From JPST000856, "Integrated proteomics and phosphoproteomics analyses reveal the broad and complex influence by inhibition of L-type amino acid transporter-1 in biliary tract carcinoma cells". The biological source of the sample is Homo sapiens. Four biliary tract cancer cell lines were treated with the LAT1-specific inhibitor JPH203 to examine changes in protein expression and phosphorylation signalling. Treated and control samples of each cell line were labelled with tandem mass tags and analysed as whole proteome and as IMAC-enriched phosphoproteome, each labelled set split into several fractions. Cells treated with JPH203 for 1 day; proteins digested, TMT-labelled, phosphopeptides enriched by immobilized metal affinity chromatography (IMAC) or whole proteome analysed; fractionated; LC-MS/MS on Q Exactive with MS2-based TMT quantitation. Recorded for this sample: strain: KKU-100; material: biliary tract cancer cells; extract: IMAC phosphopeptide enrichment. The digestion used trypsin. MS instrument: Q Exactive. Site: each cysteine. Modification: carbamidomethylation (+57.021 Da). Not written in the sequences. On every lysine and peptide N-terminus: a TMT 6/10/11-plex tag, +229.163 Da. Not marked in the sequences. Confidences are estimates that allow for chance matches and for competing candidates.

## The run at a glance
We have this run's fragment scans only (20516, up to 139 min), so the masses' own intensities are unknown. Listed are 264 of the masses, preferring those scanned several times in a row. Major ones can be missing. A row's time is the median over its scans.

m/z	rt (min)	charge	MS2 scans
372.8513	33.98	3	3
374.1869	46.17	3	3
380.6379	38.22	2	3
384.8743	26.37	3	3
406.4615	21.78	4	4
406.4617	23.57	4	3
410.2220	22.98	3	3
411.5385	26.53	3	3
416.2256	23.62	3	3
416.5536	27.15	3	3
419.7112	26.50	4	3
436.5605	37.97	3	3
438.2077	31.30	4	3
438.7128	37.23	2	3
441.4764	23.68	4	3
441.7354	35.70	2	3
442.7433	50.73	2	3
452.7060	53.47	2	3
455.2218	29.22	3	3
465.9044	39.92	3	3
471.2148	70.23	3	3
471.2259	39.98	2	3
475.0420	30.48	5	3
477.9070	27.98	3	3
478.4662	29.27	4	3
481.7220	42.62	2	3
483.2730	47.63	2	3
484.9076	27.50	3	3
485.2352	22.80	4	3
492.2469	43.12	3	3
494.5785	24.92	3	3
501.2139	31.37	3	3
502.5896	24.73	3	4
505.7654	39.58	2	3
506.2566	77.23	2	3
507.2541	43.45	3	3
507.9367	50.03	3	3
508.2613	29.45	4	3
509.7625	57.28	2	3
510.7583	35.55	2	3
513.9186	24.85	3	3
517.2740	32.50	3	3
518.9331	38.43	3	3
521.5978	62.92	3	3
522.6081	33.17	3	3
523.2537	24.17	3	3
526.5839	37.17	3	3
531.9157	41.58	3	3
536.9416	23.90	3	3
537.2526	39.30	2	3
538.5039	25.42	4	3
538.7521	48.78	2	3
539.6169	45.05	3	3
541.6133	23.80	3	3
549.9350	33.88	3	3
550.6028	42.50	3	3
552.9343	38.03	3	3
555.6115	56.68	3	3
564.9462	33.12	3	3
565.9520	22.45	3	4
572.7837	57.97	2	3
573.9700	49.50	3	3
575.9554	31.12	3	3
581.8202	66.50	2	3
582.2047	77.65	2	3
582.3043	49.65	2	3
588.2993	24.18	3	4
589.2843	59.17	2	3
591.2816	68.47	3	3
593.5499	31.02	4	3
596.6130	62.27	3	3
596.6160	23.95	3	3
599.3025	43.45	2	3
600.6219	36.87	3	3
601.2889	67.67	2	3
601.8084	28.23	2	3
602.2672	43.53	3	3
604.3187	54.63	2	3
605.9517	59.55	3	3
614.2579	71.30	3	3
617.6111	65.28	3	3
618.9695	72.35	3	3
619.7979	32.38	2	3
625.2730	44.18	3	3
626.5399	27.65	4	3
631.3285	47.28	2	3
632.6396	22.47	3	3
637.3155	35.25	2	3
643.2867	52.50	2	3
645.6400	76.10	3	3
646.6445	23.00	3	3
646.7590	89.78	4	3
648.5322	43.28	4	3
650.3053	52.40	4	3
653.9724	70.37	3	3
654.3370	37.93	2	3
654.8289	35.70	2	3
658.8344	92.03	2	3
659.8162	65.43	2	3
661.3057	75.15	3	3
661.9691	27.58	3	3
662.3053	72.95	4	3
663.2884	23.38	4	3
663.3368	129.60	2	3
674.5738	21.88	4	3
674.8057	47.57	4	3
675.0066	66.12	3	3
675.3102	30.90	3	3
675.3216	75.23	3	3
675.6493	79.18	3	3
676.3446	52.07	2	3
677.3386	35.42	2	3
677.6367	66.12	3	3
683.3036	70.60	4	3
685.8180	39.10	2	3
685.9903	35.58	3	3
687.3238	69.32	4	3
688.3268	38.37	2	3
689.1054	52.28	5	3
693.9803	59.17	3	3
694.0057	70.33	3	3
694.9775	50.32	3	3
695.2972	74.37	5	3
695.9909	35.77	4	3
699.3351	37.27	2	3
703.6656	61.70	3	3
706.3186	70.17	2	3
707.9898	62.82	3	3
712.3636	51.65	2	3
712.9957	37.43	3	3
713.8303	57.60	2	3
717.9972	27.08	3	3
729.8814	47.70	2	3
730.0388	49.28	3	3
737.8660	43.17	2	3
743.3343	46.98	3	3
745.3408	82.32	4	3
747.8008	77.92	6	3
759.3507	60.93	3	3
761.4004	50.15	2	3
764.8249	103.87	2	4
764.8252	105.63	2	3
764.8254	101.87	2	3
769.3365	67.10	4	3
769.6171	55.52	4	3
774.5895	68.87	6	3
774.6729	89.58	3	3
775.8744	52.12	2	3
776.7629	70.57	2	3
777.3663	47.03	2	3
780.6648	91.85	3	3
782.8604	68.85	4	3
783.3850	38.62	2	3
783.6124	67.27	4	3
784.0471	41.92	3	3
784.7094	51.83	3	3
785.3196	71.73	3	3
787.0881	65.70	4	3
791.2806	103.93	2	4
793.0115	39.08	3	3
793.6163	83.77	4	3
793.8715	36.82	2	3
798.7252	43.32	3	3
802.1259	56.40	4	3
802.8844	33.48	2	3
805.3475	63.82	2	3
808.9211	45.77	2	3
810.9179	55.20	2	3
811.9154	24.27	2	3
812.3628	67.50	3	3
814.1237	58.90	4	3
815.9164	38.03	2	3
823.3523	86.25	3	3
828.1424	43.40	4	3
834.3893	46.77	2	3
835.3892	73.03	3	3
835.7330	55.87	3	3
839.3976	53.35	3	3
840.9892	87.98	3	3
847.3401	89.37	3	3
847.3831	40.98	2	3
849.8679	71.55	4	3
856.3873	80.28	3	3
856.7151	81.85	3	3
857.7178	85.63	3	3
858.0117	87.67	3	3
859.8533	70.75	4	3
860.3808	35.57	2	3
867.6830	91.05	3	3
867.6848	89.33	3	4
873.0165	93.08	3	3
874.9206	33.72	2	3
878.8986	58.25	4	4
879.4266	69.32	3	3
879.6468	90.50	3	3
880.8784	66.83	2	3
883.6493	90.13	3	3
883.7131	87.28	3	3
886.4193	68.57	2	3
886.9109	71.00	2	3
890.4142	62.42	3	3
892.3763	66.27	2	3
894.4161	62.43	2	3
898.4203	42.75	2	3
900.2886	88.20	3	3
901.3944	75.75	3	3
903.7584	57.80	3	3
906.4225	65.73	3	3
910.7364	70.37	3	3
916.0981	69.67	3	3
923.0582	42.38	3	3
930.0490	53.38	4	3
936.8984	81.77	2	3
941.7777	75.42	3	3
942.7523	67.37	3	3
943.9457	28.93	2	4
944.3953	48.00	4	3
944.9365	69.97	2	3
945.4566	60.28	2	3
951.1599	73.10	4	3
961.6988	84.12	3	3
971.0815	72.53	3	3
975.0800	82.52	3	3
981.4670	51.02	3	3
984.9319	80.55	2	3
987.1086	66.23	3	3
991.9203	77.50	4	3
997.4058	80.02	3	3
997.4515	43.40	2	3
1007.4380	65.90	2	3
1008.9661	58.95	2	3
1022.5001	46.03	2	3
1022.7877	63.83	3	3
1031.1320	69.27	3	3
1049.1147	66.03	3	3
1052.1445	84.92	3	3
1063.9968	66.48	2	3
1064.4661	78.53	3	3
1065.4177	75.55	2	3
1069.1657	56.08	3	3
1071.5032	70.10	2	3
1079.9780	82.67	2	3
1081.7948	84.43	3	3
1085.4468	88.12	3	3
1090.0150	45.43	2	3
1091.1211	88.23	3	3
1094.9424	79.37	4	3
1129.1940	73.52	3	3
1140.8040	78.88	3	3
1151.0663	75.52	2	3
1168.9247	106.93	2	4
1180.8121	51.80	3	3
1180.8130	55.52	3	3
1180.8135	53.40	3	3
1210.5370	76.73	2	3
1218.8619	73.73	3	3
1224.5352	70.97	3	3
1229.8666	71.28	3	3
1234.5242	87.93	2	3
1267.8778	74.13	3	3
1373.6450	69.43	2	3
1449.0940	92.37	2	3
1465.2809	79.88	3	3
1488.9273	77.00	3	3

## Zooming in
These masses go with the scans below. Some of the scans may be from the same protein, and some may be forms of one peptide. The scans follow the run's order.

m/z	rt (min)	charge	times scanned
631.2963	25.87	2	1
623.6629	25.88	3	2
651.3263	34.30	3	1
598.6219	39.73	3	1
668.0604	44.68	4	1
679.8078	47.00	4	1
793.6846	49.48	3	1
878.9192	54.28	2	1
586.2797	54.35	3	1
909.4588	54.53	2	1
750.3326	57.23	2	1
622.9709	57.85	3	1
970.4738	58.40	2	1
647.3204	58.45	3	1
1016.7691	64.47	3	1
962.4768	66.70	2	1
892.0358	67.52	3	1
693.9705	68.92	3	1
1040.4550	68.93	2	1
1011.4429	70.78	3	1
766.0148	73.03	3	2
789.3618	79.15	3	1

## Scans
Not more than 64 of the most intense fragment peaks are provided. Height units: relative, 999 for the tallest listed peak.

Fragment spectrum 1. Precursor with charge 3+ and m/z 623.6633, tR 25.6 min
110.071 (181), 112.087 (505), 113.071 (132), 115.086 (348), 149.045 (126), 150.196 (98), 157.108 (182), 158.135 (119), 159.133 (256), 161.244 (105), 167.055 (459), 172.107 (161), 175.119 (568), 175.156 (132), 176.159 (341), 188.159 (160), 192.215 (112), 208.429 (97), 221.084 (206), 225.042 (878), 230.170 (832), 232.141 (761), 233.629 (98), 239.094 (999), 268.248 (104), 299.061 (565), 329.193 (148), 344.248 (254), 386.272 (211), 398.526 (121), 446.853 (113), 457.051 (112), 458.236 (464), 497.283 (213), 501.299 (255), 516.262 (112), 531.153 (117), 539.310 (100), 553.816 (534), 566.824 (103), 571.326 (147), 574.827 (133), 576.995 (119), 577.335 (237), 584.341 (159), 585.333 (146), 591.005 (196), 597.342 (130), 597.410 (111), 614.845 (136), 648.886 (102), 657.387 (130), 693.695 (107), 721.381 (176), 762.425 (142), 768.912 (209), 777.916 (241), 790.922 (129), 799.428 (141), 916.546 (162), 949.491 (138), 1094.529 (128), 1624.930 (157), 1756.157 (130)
Peptide call: none found

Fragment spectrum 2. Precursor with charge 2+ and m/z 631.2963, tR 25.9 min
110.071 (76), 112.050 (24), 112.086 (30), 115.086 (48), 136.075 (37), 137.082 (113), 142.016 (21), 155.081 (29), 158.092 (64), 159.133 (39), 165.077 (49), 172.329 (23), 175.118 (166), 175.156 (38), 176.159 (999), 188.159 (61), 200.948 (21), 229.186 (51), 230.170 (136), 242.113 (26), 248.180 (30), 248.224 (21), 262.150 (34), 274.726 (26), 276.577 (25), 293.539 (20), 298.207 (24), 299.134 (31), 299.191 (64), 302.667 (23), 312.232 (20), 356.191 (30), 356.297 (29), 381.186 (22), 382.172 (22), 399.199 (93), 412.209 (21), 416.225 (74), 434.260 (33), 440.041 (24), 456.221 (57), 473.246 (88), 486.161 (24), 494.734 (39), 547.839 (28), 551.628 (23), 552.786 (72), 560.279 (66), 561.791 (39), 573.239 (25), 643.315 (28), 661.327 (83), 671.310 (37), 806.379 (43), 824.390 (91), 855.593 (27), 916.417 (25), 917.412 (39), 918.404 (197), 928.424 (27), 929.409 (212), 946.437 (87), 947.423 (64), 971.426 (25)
Peptide call: unidentified

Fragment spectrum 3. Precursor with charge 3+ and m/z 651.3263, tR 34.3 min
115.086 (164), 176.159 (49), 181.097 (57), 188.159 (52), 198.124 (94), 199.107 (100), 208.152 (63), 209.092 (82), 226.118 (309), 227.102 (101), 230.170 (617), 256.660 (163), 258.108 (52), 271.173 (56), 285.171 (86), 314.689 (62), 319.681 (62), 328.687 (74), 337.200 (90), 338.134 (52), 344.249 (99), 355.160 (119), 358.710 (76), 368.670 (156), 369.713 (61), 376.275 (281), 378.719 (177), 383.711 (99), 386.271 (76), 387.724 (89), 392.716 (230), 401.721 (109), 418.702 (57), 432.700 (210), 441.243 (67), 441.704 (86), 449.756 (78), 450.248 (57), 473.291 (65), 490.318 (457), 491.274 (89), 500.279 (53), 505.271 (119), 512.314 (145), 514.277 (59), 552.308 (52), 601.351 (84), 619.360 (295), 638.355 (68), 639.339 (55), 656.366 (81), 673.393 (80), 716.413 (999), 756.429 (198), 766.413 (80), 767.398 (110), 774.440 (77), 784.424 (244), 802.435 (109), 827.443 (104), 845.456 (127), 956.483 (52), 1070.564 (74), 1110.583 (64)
Peptide call: RGS[+79.9663]GSQPQEPENK (very strong, 98%)
From: Nuclear autoantigen Sp-100 (SP100, P23497)
Peak identities: 198.124 -> QP-CO internal, 199.107 -> EP-CO internal, 209.092 -> EP-H2O internal, 226.118 -> QP internal, 227.102 -> EP internal, 230.170 -> whole tag, 256.660 -> b3-H3PO4 2+, 258.108 -> QE internal, 285.171 -> b4-H3PO4 2+, 328.687 -> b5-H3PO4 2+, 355.160 -> PQE internal, 358.710 -> y4 2+, 368.670 -> b5-H2O 2+, 376.275 -> y1, 386.271 -> b1, 392.716 -> b6-H3PO4 2+, 432.700 -> b6-H2O 2+, 441.243 -> b7-H3PO4 2+, 441.704 -> b6 2+, 473.291 -> y2-NH3, 490.318 -> y2, 505.271 -> b8-H3PO4 2+, 512.314 -> b3-H3PO4, 601.351 -> y3-H2O, 619.360 -> y3, 656.366 -> b5-H3PO4, 716.413 -> y4, 784.424 -> b6-H3PO4, 827.443 -> y5-H2O, 845.456 -> y5, 956.483 -> y6-NH3, 1070.564 -> y7

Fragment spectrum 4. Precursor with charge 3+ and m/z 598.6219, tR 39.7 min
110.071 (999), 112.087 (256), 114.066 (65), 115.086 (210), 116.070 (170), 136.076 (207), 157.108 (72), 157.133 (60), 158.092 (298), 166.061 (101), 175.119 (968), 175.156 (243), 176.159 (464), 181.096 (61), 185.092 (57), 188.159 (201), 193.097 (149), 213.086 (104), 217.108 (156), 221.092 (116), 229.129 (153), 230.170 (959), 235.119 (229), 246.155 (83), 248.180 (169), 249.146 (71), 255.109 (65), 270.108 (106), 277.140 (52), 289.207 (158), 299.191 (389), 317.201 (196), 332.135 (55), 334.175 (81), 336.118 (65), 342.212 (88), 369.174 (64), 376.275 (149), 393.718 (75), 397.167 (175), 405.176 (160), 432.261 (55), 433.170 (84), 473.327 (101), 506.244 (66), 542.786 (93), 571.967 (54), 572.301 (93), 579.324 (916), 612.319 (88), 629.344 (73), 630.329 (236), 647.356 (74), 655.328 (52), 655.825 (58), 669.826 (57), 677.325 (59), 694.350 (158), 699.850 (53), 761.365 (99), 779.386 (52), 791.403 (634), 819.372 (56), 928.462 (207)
Peptide call: S[+79.9663]PTDRHPDGYLAR (strong, 90%) / SPT[+79.9663]DRHPDGYLAR (very weak, 5%)
The site of the modification is ambiguous.
From: SLIT-ROBO Rho GTPase-activating protein 1 (SRGAP1, Q7Z6B7)
Peak identities (best match): 110.071 -> Imm-H, 112.087 -> Imm-R-NH3, 136.076 -> Imm-Y, 157.108 -> y1-H2O, 158.092 -> y1-NH3, 175.119 -> y1, 185.092 -> PD-CO internal, 193.097 -> GY-CO internal, 213.086 -> PD internal, 221.092 -> GY internal, 229.129 -> y2-NH3, 230.170 -> whole tag, 235.119 -> HP internal, 246.155 -> y2, 270.108 -> PDG internal, 334.175 -> GYL internal, 336.118 -> DGY internal, 342.212 -> y3-NH3, 369.174 -> a1, 397.167 -> b1, 433.170 -> PDGY internal, 506.244 -> DRHP internal, 542.786 -> y9 2+, 579.324 -> y5, 612.319 -> b4-H3PO4, 677.325 -> y6-NH3, 694.350 -> y6, 791.403 -> y7, 928.462 -> y8

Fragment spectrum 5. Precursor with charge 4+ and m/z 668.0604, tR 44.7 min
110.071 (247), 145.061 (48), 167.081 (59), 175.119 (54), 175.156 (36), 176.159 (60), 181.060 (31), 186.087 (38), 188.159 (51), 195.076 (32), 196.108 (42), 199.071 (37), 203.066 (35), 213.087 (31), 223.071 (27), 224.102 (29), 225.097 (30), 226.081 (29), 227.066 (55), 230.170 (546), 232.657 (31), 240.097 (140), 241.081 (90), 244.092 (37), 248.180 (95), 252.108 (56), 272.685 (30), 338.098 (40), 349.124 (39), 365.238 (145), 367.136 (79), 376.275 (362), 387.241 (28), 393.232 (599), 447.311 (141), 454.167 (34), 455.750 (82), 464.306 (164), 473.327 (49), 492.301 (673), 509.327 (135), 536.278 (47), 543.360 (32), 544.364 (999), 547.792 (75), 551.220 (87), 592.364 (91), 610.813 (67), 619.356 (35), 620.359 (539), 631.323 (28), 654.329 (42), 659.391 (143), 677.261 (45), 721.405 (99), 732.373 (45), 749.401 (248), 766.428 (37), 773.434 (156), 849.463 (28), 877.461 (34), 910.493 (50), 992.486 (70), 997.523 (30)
Peptide call: YVQEQDSGQSGS[+79.9663]PSHNDPAK (strong, 95%)
From: Nuclear factor 1 B-type (NFIB, O00712)
Peak identities: 110.071 -> Imm-H, 145.061 -> SG internal, 186.087 -> GQ internal, 203.066 -> DS internal, 213.087 -> DP internal, 225.097 -> SH internal, 230.170 -> whole tag, 244.092 -> QD internal, 252.108 -> HN internal, 272.685 -> y3 2+, 365.238 -> a1, 367.136 -> HND internal, 376.275 -> y1, 393.232 -> b1, 447.311 -> y2, 454.167 -> SHND internal, 455.750 -> y6 2+, 464.306 -> a2, 492.301 -> b2, 544.364 -> y3, 547.792 -> y8 2+, 551.220 -> PSHND internal, 592.364 -> a3, 610.813 -> y10-H3PO4 2+, 620.359 -> b3, 654.329 -> y11-H3PO4 2+, 659.391 -> y4, 721.405 -> a4, 732.373 -> b4-NH3, 749.401 -> b4, 773.434 -> y5, 849.463 -> a5, 877.461 -> b5, 910.493 -> y6, 992.486 -> b6, 997.523 -> y7

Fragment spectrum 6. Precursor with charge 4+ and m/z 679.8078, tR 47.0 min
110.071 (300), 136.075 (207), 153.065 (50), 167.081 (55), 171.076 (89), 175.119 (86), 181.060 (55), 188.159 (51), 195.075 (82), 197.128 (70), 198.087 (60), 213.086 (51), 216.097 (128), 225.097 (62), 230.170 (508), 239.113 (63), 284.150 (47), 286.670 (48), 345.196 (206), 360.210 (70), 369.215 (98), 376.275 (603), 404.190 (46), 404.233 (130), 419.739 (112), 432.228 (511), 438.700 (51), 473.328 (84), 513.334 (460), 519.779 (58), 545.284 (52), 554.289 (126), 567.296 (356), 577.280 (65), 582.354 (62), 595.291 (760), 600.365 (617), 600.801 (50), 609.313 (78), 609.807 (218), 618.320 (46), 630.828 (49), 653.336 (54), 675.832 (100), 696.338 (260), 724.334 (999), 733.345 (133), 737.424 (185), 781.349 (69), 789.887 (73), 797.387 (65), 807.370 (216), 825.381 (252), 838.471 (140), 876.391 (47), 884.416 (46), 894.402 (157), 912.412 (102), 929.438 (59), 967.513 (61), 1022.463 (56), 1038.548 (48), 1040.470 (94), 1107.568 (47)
Peptide call: DSYETSQLDDQS[+79.9663]AETHSHK (very strong, 99%)
From: Osteopontin (SPP1, P10451)
Peak identities: 110.071 -> Imm-H, 136.075 -> Imm-Y, 198.087 -> SQ-H2O internal, 216.097 -> SQ internal, 225.097 -> HS internal, 230.170 -> whole tag, 239.113 -> TH internal, 345.196 -> b1, 360.210 -> y4-H2O 2+, 369.215 -> y4 2+, 376.275 -> y1, 404.233 -> a2, 419.739 -> y5 2+, 432.228 -> b2, 513.334 -> y2, 519.779 -> y7 2+, 554.289 -> y8-H3PO4 2+, 567.296 -> a3, 577.280 -> b3-H2O, 582.354 -> y3-H2O, 595.291 -> b3, 600.365 -> y3, 618.320 -> y9-H3PO4 2+, 675.832 -> y10-H3PO4 2+, 696.338 -> a4, 724.334 -> b4, 733.345 -> y11-H3PO4 2+, 737.424 -> y4, 789.887 -> y12-H3PO4 2+, 797.387 -> a5, 807.370 -> b5-H2O, 825.381 -> b5, 838.471 -> y5, 884.416 -> a6, 894.402 -> b6-H2O, 912.412 -> b6, 967.513 -> y6, 1022.463 -> b7-H2O, 1038.548 -> y7, 1040.470 -> b7, 1107.568 -> y8-H3PO4

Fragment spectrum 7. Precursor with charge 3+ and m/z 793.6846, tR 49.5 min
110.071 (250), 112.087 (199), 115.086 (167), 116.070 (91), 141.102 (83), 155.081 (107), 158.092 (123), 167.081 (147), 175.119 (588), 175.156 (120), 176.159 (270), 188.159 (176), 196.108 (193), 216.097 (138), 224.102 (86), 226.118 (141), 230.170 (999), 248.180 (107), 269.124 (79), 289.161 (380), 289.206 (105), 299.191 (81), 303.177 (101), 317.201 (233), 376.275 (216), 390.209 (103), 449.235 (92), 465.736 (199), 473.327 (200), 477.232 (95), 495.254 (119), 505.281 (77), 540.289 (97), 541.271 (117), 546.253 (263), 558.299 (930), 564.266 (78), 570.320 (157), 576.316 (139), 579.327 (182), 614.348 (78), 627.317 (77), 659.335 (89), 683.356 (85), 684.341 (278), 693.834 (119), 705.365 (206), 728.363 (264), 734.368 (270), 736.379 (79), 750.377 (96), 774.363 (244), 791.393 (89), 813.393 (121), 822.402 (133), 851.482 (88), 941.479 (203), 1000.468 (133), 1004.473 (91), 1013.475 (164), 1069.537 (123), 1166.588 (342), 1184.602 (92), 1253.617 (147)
Peptide call: SCS[+79.9663]IDRSPGAGSLGS[+79.9663]PASQR (very strong, 98%)
From: LIM domain kinase 1 (LIMK1, P53667)
Peak identities: 112.087 -> Imm-R-NH3, 155.081 -> PG internal, 158.092 -> y1-NH3, 175.119 -> y1, 216.097 -> SQ internal, 226.118 -> PGA internal, 230.170 -> whole tag, 289.206 -> a1, 303.177 -> y2, 317.201 -> b1, 390.209 -> y3, 449.235 -> a2, 465.736 -> b6-H3PO4 2+, 477.232 -> b2, 540.289 -> y5-H2O, 541.271 -> y5-NH3, 546.253 -> b3-H3PO4, 558.299 -> y5, 627.317 -> y6-H3PO4, 659.335 -> b4-H3PO4, 684.341 -> y7-H3PO4, 693.834 -> b12-H3PO4 2+, 705.365 -> y15-H3PO4 2+, 750.377 -> b13-H3PO4 2+, 774.363 -> b5-H3PO4, 941.479 -> y10-H3PO4, 1069.537 -> y12-H3PO4, 1166.588 -> y13-H3PO4, 1253.617 -> y14-H3PO4

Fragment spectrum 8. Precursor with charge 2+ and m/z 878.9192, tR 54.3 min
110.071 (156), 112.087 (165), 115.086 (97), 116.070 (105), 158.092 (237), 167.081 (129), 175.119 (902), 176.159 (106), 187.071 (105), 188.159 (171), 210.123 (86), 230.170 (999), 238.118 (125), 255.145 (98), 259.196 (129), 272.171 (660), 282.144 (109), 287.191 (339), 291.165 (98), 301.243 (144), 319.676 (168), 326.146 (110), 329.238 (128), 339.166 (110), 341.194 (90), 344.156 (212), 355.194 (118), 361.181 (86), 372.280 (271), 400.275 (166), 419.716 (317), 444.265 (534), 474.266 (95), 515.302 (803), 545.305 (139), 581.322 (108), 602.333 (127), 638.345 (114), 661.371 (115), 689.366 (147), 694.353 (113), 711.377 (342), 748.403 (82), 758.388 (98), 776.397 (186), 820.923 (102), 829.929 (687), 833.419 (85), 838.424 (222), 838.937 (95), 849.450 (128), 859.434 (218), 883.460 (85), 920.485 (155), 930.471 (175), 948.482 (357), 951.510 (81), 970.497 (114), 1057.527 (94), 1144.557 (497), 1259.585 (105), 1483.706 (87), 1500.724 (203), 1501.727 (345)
Peptide call: GLDSSSTAPS[+79.9663]ALGER (very strong, 99%)
From: Period circadian protein homolog 1 (PER1, O15534)
Peak identities: 112.087 -> Imm-R-NH3, 158.092 -> y1-NH3, 175.119 -> y1, 187.071 -> GE internal, 230.170 -> whole tag, 259.196 -> a1, 287.191 -> b1, 344.156 -> y3-NH3, 361.181 -> y3, 372.280 -> a2, 400.275 -> b2, 474.266 -> y4, 515.302 -> b3, 545.305 -> y5, 602.333 -> b4, 661.371 -> a5, 689.366 -> b5, 711.377 -> y7-H3PO4, 748.403 -> a6, 758.388 -> b6-H2O, 776.397 -> b6, 829.929 -> precursor-H3PO4 2+, 859.434 -> b7-H2O, 883.460 -> y9-H3PO4, 920.485 -> a8, 930.471 -> b8-H2O, 948.482 -> b8, 970.497 -> y10-H3PO4, 1057.527 -> y11-H3PO4, 1144.557 -> y12-H3PO4, 1259.585 -> y13-H3PO4

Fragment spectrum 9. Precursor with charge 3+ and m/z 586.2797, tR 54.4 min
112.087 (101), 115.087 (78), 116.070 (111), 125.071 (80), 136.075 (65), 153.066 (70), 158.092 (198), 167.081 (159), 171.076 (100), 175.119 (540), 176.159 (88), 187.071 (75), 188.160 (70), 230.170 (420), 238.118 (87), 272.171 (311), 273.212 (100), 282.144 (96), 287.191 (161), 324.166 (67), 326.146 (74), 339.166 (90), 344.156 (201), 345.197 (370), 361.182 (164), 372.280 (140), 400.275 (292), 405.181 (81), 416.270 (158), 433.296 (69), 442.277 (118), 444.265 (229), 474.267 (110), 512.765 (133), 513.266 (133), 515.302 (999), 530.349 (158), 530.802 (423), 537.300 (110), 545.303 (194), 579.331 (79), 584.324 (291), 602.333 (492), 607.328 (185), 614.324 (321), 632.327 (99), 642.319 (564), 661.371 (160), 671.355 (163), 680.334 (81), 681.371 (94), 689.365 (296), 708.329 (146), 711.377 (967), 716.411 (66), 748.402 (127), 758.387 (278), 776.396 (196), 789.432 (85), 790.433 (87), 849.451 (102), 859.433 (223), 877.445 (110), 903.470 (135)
The same neutral mass as scan 8, at another charge and at about the same time. Shared peaks include that scan's b3, b4, b5, b6, y1, y3, y4 and y5.
Peptide call: GLDSSSTAPS[+79.9663]ALGER (very strong, 99%)
From: Period circadian protein homolog 1 (PER1, O15534)
Peak identities: 112.087 -> Imm-R-NH3, 158.092 -> y1-NH3, 175.119 -> y1, 187.071 -> GE internal, 230.170 -> whole tag, 287.191 -> b1, 344.156 -> y3-NH3, 361.182 -> y3, 372.280 -> a2, 400.275 -> b2, 405.181 -> y7 2+, 474.267 -> y4, 515.302 -> b3, 545.303 -> y5, 584.324 -> b4-H2O, 602.333 -> b4, 614.324 -> y6-H3PO4, 661.371 -> a5, 671.355 -> b5-H2O, 689.365 -> b5, 711.377 -> y7-H3PO4, 748.402 -> a6, 758.387 -> b6-H2O, 776.396 -> b6, 849.451 -> a7, 859.433 -> b7-H2O, 877.445 -> b7

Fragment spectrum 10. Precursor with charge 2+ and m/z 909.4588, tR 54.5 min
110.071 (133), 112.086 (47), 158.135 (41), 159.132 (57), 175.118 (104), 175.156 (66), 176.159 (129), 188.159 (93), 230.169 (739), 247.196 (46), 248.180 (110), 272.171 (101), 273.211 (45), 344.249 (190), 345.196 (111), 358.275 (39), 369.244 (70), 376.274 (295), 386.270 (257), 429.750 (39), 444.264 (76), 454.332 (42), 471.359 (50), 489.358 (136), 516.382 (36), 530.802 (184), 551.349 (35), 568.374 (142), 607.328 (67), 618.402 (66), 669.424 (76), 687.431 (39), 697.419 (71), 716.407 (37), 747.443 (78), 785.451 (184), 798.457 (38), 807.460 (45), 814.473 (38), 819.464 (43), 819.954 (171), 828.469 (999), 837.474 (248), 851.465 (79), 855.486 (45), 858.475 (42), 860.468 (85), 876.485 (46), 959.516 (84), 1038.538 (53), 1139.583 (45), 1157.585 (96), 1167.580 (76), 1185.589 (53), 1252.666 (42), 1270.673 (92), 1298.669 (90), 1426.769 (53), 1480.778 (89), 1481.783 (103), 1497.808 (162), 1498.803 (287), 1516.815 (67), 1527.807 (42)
Peptide call: RIS[+79.9663]EM[+15.9949]EEELK (very strong, 99%)
From: Protein phosphatase 1 regulatory subunit 12A (PPP1R12A, O14974)
Peak identities: 112.086 -> Imm-R-NH3, 230.169 -> whole tag, 358.275 -> a1, 376.274 -> y1, 386.270 -> b1, 471.359 -> a2, 489.358 -> y2, 568.374 -> b3-H3PO4, 618.402 -> y3, 697.419 -> b4-H3PO4, 747.443 -> y4, 858.475 -> y5-H2O, 860.468 -> precursor-H3PO4 2+, 876.485 -> y5, 959.516 -> y6-CH4SO

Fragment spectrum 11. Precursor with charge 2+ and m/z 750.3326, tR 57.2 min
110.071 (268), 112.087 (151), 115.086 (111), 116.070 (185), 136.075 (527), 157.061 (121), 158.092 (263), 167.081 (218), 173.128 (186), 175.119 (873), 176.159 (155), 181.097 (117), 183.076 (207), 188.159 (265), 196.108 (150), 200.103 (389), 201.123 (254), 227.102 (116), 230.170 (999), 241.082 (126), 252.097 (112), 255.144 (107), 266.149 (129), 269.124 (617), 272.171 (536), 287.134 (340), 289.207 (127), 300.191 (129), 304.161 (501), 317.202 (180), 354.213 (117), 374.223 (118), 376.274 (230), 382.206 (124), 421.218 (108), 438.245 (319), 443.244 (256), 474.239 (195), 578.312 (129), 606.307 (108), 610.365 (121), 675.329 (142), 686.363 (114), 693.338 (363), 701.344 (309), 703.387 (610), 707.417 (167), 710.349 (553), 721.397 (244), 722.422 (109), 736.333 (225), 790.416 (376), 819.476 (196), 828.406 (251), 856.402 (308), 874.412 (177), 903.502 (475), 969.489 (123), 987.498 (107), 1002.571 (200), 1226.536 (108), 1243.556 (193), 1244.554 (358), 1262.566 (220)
Peptide call: SGS[+79.9663]YSYLEER (moderate, 70%) / SGSYS[+79.9663]YLEER (very weak, 25%)
The site of the modification is ambiguous.
From: Protein phosphatase 1 regulatory subunit 12A (PPP1R12A, O14974)
Peak identities (best match): 112.087 -> Imm-R-NH3, 136.075 -> Imm-Y, 158.092 -> y1-NH3, 175.119 -> y1, 230.170 -> whole tag, 287.134 -> y2-NH3, 289.207 -> a1, 304.161 -> y2, 317.202 -> b1, 374.223 -> b2, 443.244 -> b3-H3PO4, 606.307 -> b4-H3PO4, 693.338 -> b5-H3PO4, 701.344 -> precursor-H3PO4 2+, 856.402 -> b6-H3PO4, 969.489 -> b7-H3PO4

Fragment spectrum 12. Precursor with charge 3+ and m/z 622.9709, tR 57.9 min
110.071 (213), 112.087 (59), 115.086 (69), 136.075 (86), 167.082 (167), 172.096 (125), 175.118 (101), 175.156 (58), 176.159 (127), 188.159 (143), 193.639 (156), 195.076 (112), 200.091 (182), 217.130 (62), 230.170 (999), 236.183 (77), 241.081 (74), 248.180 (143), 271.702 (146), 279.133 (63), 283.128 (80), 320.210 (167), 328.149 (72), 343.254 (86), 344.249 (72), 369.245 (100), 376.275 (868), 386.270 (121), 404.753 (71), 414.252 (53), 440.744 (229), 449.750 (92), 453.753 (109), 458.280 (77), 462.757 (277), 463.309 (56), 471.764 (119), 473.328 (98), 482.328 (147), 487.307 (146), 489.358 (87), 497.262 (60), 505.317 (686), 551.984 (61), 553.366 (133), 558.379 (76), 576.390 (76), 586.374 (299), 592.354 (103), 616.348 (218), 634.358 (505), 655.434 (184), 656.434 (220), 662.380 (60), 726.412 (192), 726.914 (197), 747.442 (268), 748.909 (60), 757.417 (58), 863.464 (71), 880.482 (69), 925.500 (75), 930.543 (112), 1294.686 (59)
Peptide call: RLAS[+79.9663]TS[+79.9663]DIEEK (weak, 60%) / RLAS[+79.9663]T[+79.9663]SDIEEK (very weak, 35%)
The site of the modification is ambiguous.
From: Protein phosphatase 1 regulatory subunit 12A (PPP1R12A, O14974)
Peak identities (best match): 112.087 -> Imm-R-NH3, 193.639 -> b1 2+, 230.170 -> whole tag, 320.210 -> b4-H3PO4 2+, 376.275 -> y1, 386.270 -> b1, 482.328 -> b2-NH3, 487.307 -> y2-H2O, 505.317 -> y2, 553.366 -> b3-NH3, 616.348 -> y3-H2O, 634.358 -> y3, 747.442 -> y4

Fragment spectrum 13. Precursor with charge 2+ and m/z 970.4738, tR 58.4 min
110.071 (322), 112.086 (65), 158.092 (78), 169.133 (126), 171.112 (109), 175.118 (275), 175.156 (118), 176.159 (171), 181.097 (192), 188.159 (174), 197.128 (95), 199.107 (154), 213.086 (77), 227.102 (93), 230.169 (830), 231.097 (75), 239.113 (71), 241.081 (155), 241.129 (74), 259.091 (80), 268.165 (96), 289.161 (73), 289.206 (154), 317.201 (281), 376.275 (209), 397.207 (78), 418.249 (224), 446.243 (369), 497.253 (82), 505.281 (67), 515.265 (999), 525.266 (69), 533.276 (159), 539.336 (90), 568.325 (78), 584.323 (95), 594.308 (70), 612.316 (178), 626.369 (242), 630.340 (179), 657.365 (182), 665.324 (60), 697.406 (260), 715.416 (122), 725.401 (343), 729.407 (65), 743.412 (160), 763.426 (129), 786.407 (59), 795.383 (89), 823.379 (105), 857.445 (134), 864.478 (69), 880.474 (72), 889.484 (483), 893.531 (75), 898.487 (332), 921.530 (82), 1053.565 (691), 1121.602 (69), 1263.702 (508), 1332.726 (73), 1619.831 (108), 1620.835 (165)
Peptide call: SES[+79.9663]PIPVAEQGTLM[+15.9949]R (moderate, 65%) / SESPIPVAEQGT[+79.9663]LM[+15.9949]R (very weak, 35%)
The site of the modification is ambiguous.
From: Zinc finger BED domain-containing protein 6 (ZBED6, P86452)
Peak identities (best match): 112.086 -> Imm-R-NH3, 158.092 -> y1-NH3, 175.118 -> y1, 230.169 -> whole tag, 268.165 -> PVA internal, 289.206 -> a1, 317.201 -> b1, 397.207 -> PVAE internal, 418.249 -> a2, 446.243 -> b2, 515.265 -> b3-H3PO4, 525.266 -> PVAEQ internal, 612.316 -> b4-H3PO4, 657.365 -> y6-CH4SO, 725.401 -> b5-H3PO4, 786.407 -> y7-CH4SO, 795.383 -> a5, 823.379 -> b5, 857.445 -> y8-CH4SO, 921.530 -> b7-H3PO4, 1053.565 -> y10-CH4SO, 1121.602 -> b9-H3PO4, 1263.702 -> y12-CH4SO

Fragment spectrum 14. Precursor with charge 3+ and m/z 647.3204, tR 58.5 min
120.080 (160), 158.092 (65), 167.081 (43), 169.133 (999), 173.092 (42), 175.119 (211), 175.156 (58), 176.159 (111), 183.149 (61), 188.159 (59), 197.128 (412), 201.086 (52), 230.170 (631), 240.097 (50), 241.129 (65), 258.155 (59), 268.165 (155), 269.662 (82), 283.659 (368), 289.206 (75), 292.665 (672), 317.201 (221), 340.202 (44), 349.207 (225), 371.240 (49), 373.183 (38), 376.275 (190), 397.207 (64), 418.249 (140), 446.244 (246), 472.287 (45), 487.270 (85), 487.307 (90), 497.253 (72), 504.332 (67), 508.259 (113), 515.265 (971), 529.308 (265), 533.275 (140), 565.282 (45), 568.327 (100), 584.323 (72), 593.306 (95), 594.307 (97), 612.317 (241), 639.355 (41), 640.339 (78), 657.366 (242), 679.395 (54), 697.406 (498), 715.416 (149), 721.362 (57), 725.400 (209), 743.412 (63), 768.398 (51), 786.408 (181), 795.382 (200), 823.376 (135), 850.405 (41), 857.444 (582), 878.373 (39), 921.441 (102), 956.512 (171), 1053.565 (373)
Peptide call: SES[+79.9663]PIPVAEQGTLM[+15.9949]R (very strong, 99%)
From: Zinc finger BED domain-containing protein 6 (ZBED6, P86452)
Peak identities: 158.092 -> y1-NH3, 175.119 -> y1, 230.170 -> whole tag, 258.155 -> y2-CH4SO, 268.165 -> PVA internal, 289.206 -> a1, 317.201 -> b1, 371.240 -> y3-CH4SO, 397.207 -> PVAE internal, 418.249 -> a2, 446.244 -> b2, 472.287 -> y4-CH4SO, 515.265 -> b3-H3PO4, 529.308 -> y5-CH4SO, 593.306 -> y5, 612.317 -> b4-H3PO4, 657.366 -> y6-CH4SO, 721.362 -> y6, 725.400 -> b5-H3PO4, 786.408 -> y7-CH4SO, 795.382 -> a5, 823.376 -> b5, 850.405 -> y7, 857.444 -> y8-CH4SO, 921.441 -> y8, 956.512 -> y9-CH4SO, 1053.565 -> y10-CH4SO

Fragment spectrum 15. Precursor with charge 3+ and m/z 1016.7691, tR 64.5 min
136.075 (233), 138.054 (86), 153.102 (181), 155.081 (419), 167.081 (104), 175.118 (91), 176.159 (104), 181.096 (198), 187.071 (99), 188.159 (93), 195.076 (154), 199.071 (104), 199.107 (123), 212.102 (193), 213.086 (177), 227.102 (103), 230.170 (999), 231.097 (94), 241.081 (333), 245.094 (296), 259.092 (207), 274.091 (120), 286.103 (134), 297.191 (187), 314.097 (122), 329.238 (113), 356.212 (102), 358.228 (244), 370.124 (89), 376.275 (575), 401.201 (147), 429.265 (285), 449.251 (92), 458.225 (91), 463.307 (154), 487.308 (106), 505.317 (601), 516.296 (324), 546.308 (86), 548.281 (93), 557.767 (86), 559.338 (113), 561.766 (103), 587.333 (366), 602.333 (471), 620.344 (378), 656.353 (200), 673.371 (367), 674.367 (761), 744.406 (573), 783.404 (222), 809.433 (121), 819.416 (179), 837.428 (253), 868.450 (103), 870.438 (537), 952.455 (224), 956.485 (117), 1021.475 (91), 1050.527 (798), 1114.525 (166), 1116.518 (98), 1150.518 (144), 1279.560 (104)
Peptide call: QASASYDS[+79.9663]EEEEEGLPM[+15.9949]SYDEK (very strong, 99%)
From: Bromodomain-containing protein 3 (BRD3, Q15059)
Peak identities: 136.075 -> Imm-Y, 187.071 -> EG internal, 230.170 -> whole tag, 231.097 -> EE-CO internal, 241.081 -> EE-H2O internal, 245.094 -> PM[+15.9949] internal, 259.092 -> EE internal, 358.228 -> b1, 376.275 -> y1, 429.265 -> b2, 487.308 -> y2-H2O, 505.317 -> y2, 516.296 -> b3, 557.767 -> y7 2+, 559.338 -> a4, 587.333 -> b4, 602.333 -> y3-H2O, 620.344 -> y3, 656.353 -> b5-H2O, 674.367 -> b5, 783.404 -> y4, 809.433 -> a6, 819.416 -> b6-H2O, 837.428 -> b6, 870.438 -> y5, 952.455 -> b7, 1021.475 -> b8-H3PO4, 1050.527 -> y7-CH4SO, 1114.525 -> y7, 1150.518 -> b9-H3PO4, 1279.560 -> b10-H3PO4

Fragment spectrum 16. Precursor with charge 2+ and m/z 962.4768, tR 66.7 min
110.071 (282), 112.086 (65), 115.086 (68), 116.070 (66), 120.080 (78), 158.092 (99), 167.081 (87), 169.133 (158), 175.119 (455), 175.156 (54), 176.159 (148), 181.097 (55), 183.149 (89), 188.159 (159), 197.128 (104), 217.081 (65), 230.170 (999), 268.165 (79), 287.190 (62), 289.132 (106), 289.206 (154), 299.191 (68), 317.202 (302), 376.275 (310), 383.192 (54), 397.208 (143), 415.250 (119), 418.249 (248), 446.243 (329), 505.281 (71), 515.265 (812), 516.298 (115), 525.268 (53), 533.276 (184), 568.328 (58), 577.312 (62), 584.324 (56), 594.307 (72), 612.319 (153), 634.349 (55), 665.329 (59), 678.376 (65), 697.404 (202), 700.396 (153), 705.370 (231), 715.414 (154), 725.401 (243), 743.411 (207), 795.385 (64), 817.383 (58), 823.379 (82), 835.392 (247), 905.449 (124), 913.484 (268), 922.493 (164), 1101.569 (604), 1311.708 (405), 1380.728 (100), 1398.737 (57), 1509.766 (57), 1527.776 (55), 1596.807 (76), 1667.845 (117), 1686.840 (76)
Relative to scan 14, the neutral mass is about 16.00 Da lighter. Shared peaks include scan 14's b1, b2, b5 and y1. Shifted by that mass: scan 14's y5 to 577.312, y6 to 705.370, y8 to 905.449.
Peptide call: SES[+79.9663]PIPVAEQGTLMR (very strong, 99%)
From: Zinc finger BED domain-containing protein 6 (ZBED6, P86452)
Peak identities: 112.086 -> Imm-R-NH3, 158.092 -> y1-NH3, 169.133 -> PV-CO internal, 175.119 -> y1, 197.128 -> PV internal, 230.170 -> whole tag, 268.165 -> PVA internal, 289.132 -> y2-NH3, 289.206 -> a1, 317.202 -> b1, 397.208 -> PVAE internal, 418.249 -> a2, 446.243 -> b2, 515.265 -> b3-H3PO4, 525.268 -> PVAEQ internal, 577.312 -> y5, 612.319 -> b4-H3PO4, 705.370 -> y6, 725.401 -> b5-H3PO4, 795.385 -> a5, 817.383 -> y7-NH3, 823.379 -> b5, 905.449 -> y8, 913.484 -> precursor-H3PO4 2+, 1101.569 -> y10, 1311.708 -> y12, 1380.728 -> y13-H3PO4, 1509.766 -> y14-H3PO4

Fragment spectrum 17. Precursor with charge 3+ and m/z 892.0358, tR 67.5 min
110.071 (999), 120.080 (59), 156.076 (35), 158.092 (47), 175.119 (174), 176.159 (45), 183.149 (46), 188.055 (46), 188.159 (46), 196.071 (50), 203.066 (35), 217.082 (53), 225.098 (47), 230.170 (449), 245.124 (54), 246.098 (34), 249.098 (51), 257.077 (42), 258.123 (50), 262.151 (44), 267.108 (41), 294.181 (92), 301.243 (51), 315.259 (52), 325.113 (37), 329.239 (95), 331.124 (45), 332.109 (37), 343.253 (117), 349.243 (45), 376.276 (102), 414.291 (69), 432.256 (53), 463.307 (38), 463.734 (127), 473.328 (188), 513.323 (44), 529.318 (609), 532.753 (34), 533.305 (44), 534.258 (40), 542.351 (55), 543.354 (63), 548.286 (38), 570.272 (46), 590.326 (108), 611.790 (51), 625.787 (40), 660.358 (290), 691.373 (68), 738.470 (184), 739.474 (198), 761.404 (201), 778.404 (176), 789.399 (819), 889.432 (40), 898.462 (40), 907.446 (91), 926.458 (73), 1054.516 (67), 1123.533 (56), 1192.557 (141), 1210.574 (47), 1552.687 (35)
Peptide call: LADMEHS[+79.9663]SGESS[+79.9663]FESTGTGLSR (weak, 55%) / LADMEHSS[+79.9663]GESS[+79.9663]FESTGTGLSR (very weak, 30%) / LADMEHS[+79.9663]SGES[+79.9663]SFESTGTGLSR (very weak, 10%) / LADMEHSS[+79.9663]GES[+79.9663]SFESTGTGLSR (very weak, 5%)
The site of the modification is ambiguous.
From: Transcription factor HIVEP2 (HIVEP2, P31629)
Peak identities (best match): 110.071 -> Imm-H, 120.080 -> Imm-F, 158.092 -> y1-NH3, 175.119 -> y1, 217.082 -> ES internal, 230.170 -> whole tag, 245.124 -> y2-NH3, 249.098 -> EH-H2O internal, 262.151 -> y2, 267.108 -> EH internal, 315.259 -> a1, 343.253 -> b1, 414.291 -> b2, 432.256 -> y4, 463.734 -> b6 2+, 529.318 -> b3, 533.305 -> y5, 570.272 -> b9-H3PO4 2+, 590.326 -> y6, 660.358 -> b4, 691.373 -> y7, 761.404 -> a5, 778.404 -> y8, 789.399 -> b5, 889.432 -> y9-H2O, 898.462 -> a6, 907.446 -> y9, 926.458 -> b6, 1054.516 -> y10, 1123.533 -> y11-H3PO4, 1210.574 -> y12-H3PO4

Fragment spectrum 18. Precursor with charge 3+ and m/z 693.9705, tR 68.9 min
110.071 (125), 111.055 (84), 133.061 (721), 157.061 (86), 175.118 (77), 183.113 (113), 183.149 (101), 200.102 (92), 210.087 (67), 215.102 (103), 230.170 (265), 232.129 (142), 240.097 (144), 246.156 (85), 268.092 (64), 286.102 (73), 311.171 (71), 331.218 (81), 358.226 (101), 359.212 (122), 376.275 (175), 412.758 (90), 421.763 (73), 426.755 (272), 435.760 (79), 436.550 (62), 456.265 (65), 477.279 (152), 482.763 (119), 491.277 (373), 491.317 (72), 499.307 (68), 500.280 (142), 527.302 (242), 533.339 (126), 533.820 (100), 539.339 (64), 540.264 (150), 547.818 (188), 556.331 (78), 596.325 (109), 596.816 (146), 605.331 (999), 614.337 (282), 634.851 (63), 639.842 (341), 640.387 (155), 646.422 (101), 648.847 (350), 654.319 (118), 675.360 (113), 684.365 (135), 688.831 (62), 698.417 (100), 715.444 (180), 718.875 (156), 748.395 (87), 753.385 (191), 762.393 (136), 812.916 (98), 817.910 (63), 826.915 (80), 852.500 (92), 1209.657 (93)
Peptide call: FRIS[+79.9663]HELDSASS[+79.9663]EVN (weak, 50%) / FRIS[+79.9663]HELDSAS[+79.9663]SEVN (weak, 45%)
The site of the modification is ambiguous.
From: Osteopontin (SPP1, P10451)
Peak identities (best match): 110.071 -> Imm-H, 133.061 -> y1, 215.102 -> y2-NH3, 230.170 -> whole tag, 232.129 -> y2, 358.226 -> b4-H3PO4 2+, 426.755 -> b5-H3PO4 2+, 491.277 -> b6-H3PO4 2+, 533.339 -> b2, 540.264 -> b6 2+, 547.818 -> b7-H3PO4 2+, 605.331 -> b8-H3PO4 2+, 646.422 -> b3, 648.847 -> b9-H3PO4 2+, 654.319 -> b8 2+, 684.365 -> b10-H3PO4 2+, 688.831 -> b9-H2O 2+, 715.444 -> b4-H3PO4, 852.500 -> b5-H3PO4, 1209.657 -> b8-H3PO4

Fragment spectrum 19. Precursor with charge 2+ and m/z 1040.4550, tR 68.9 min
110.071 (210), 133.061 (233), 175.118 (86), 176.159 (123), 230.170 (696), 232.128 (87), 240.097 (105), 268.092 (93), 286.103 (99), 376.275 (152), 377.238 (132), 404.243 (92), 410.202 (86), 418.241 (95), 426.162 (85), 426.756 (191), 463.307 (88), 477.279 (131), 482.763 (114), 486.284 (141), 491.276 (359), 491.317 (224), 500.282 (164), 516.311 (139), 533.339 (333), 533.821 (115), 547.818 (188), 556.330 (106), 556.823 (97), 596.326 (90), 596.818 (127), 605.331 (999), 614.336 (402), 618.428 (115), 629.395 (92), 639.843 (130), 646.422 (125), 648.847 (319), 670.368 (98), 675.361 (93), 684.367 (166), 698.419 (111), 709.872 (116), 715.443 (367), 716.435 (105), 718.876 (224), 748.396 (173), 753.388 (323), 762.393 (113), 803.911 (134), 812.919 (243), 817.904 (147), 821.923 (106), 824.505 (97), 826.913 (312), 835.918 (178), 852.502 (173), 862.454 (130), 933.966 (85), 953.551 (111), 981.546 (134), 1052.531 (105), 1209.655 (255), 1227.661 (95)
Peptide call: FRIS[+79.9663]HELDSASS[+79.9663]EVN (moderate, 65%) / FRIS[+79.9663]HELDSAS[+79.9663]SEVN (very weak, 30%)
The site of the modification is ambiguous.
From: Osteopontin (SPP1, P10451)
Peak identities (best match): 110.071 -> Imm-H, 133.061 -> y1, 230.170 -> whole tag, 232.128 -> y2, 377.238 -> b1, 516.311 -> b2-NH3, 533.339 -> b2, 547.818 -> b7-H3PO4 2+, 605.331 -> b8-H3PO4 2+, 618.428 -> a3, 629.395 -> b3-NH3, 646.422 -> b3, 648.847 -> b9-H3PO4 2+, 684.367 -> b10-H3PO4 2+, 715.443 -> b4-H3PO4, 852.502 -> b5-H3PO4, 981.546 -> b6-H3PO4, 1209.655 -> b8-H3PO4

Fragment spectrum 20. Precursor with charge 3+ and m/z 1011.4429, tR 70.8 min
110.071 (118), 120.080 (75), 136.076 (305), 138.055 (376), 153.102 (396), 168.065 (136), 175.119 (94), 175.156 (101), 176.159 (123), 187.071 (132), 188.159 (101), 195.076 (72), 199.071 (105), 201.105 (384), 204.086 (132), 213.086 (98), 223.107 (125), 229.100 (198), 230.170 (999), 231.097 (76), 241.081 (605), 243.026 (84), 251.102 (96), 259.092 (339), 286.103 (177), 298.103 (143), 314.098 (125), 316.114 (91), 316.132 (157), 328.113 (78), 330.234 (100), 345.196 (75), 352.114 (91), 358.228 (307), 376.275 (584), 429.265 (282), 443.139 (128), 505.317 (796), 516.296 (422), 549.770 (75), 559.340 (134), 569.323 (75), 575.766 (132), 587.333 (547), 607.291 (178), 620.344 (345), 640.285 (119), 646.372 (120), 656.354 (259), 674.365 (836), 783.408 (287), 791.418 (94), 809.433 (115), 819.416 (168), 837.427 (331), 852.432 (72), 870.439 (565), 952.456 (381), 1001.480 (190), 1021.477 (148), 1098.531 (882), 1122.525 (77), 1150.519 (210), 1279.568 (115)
Compared with scan 15, this peptide measures about 15.98 Da lighter. Shared peaks include that scan's b5, b6, b7, y1, y2, y3, y4 and y5. Moved by the same mass, divided by the ion's charge: scan 15's y7 to 1098.531, y7 2+ to 549.770.
Peptide call: QASASYDS[+79.9663]EEEEEGLPMSYDEK (very strong, 99%)
From: Bromodomain-containing protein 3 (BRD3, Q15059)
Peak identities: 136.076 -> Imm-Y, 187.071 -> EG internal, 201.105 -> PM-CO internal, 223.107 -> SY-CO internal, 229.100 -> PM internal, 230.170 -> whole tag, 231.097 -> EE-CO internal, 241.081 -> EE-H2O internal, 251.102 -> SY internal, 259.092 -> EE internal, 298.103 -> EEG-H2O internal, 316.114 -> EEG internal, 316.132 -> PMS internal, 330.234 -> a1, 358.228 -> b1, 376.275 -> y1, 429.265 -> b2, 505.317 -> y2, 516.296 -> b3, 549.770 -> y7 2+, 559.340 -> a4, 569.323 -> b4-H2O, 587.333 -> b4, 620.344 -> y3, 646.372 -> a5, 656.354 -> b5-H2O, 674.365 -> b5, 783.408 -> y4, 809.433 -> a6, 819.416 -> b6-H2O, 837.427 -> b6, 852.432 -> y5-H2O, 870.439 -> y5, 952.456 -> b7, 1001.480 -> y6, 1021.477 -> b8-H3PO4, 1098.531 -> y7, 1150.519 -> b9-H3PO4, 1279.568 -> b10-H3PO4

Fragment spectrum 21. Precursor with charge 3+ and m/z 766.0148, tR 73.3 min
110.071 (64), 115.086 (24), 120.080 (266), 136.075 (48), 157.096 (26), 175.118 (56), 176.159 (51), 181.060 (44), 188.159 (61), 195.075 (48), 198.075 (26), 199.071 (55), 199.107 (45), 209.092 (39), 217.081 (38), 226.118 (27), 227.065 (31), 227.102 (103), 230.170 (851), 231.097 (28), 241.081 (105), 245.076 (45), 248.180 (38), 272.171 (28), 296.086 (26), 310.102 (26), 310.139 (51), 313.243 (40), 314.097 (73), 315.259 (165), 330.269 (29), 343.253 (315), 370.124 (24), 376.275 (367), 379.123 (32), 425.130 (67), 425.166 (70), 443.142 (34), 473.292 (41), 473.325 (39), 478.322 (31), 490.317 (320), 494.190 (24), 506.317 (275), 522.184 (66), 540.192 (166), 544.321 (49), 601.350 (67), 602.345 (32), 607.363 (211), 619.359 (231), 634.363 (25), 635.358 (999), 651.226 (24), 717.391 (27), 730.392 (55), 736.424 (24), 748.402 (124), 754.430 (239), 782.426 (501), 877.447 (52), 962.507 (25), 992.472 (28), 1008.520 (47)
Peptide call: IYEFPET[+79.9663]DDEEENK (very strong, 99%)
From: Septin-7 (SEPTIN7, Q16181)
Peak identities: 120.080 -> Imm-F, 136.075 -> Imm-Y, 199.107 -> PE-CO internal, 209.092 -> PE-H2O internal, 217.081 -> DE-CO internal, 227.065 -> DE-H2O internal, 227.102 -> PE internal, 230.170 -> whole tag, 245.076 -> DE internal, 315.259 -> a1, 343.253 -> b1, 376.275 -> y1, 473.292 -> y2-NH3, 478.322 -> a2, 490.317 -> y2, 506.317 -> b2, 601.350 -> y3-H2O, 607.363 -> a3, 619.359 -> y3, 635.358 -> b3, 730.392 -> y4-H2O, 748.402 -> y4, 754.430 -> a4, 782.426 -> b4, 877.447 -> y5, 992.472 -> y6, 1008.520 -> b6

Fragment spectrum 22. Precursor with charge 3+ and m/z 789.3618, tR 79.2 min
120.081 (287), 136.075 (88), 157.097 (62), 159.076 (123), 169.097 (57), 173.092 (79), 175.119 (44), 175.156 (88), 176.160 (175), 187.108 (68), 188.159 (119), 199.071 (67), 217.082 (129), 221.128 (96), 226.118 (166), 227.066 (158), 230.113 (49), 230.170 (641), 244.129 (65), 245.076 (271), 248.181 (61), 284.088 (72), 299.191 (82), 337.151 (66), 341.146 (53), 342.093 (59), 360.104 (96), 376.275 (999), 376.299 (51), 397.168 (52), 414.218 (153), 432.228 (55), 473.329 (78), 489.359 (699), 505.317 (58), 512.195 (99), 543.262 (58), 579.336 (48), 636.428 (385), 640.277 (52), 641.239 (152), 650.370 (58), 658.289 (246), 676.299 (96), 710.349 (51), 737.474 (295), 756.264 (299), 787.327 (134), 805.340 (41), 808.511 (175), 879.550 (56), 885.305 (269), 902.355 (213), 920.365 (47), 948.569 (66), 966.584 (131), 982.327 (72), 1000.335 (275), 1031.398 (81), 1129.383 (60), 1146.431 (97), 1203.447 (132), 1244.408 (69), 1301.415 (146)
Peptide call: unknown

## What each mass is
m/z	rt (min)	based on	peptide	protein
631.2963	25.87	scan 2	unlabelled	-
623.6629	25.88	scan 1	unlabelled	-
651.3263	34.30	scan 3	RGS[+79.9663]GSQPQEPENK	SP100
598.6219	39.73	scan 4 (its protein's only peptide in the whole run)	S[+79.9663]PTDRHPDGYLAR (site uncertain)	SRGAP1 (rests on one peptide)
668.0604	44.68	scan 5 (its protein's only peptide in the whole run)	YVQEQDSGQSGS[+79.9663]PSHNDPAK	NFIB (rests on one peptide)
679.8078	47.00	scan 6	DSYETSQLDDQS[+79.9663]AETHSHK	SPP1
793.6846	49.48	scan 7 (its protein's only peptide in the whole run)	SCS[+79.9663]IDRSPGAGSLGS[+79.9663]PASQR	LIMK1 (rests on one peptide)
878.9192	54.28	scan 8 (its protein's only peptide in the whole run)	GLDSSSTAPS[+79.9663]ALGER	PER1 (rests on one peptide)
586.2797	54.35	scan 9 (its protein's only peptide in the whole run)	GLDSSSTAPS[+79.9663]ALGER	PER1 (rests on one peptide)
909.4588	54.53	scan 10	RIS[+79.9663]EM[+15.9949]EEELK	PPP1R12A
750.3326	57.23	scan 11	SGS[+79.9663]YSYLEER (site uncertain)	PPP1R12A
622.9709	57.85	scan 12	RLAS[+79.9663]TS[+79.9663]DIEEK (site uncertain)	PPP1R12A
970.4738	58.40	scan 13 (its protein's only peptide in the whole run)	SES[+79.9663]PIPVAEQGTLM[+15.9949]R (site uncertain)	ZBED6 (rests on one peptide)
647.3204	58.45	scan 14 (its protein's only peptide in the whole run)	SES[+79.9663]PIPVAEQGTLM[+15.9949]R	ZBED6 (rests on one peptide)
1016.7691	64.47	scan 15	QASASYDS[+79.9663]EEEEEGLPM[+15.9949]SYDEK	BRD3
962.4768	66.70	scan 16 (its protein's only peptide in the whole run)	SES[+79.9663]PIPVAEQGTLMR	ZBED6 (rests on one peptide)
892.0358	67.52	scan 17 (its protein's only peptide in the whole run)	LADMEHS[+79.9663]SGESS[+79.9663]FESTGTGLSR (site uncertain)	HIVEP2 (rests on one peptide)
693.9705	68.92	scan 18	FRIS[+79.9663]HELDSASS[+79.9663]EVN (site uncertain)	SPP1
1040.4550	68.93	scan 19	FRIS[+79.9663]HELDSASS[+79.9663]EVN (site uncertain)	SPP1
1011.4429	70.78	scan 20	QASASYDS[+79.9663]EEEEEGLPMSYDEK	BRD3
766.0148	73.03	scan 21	IYEFPET[+79.9663]DDEEENK	SEPTIN7
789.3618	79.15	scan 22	unlabelled	-

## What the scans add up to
- Scans 6, 18 and 19: 2 peptides of Osteopontin (SPP1, P10451). These scans cover residues 223-241 and 300-314 of its 314 residues.
- Scans 10, 11 and 12: 3 peptides of Protein phosphatase 1 regulatory subunit 12A (PPP1R12A, O14974). These scans cover residues 504-514, 908-917 and 993-1002 of its 1030 residues.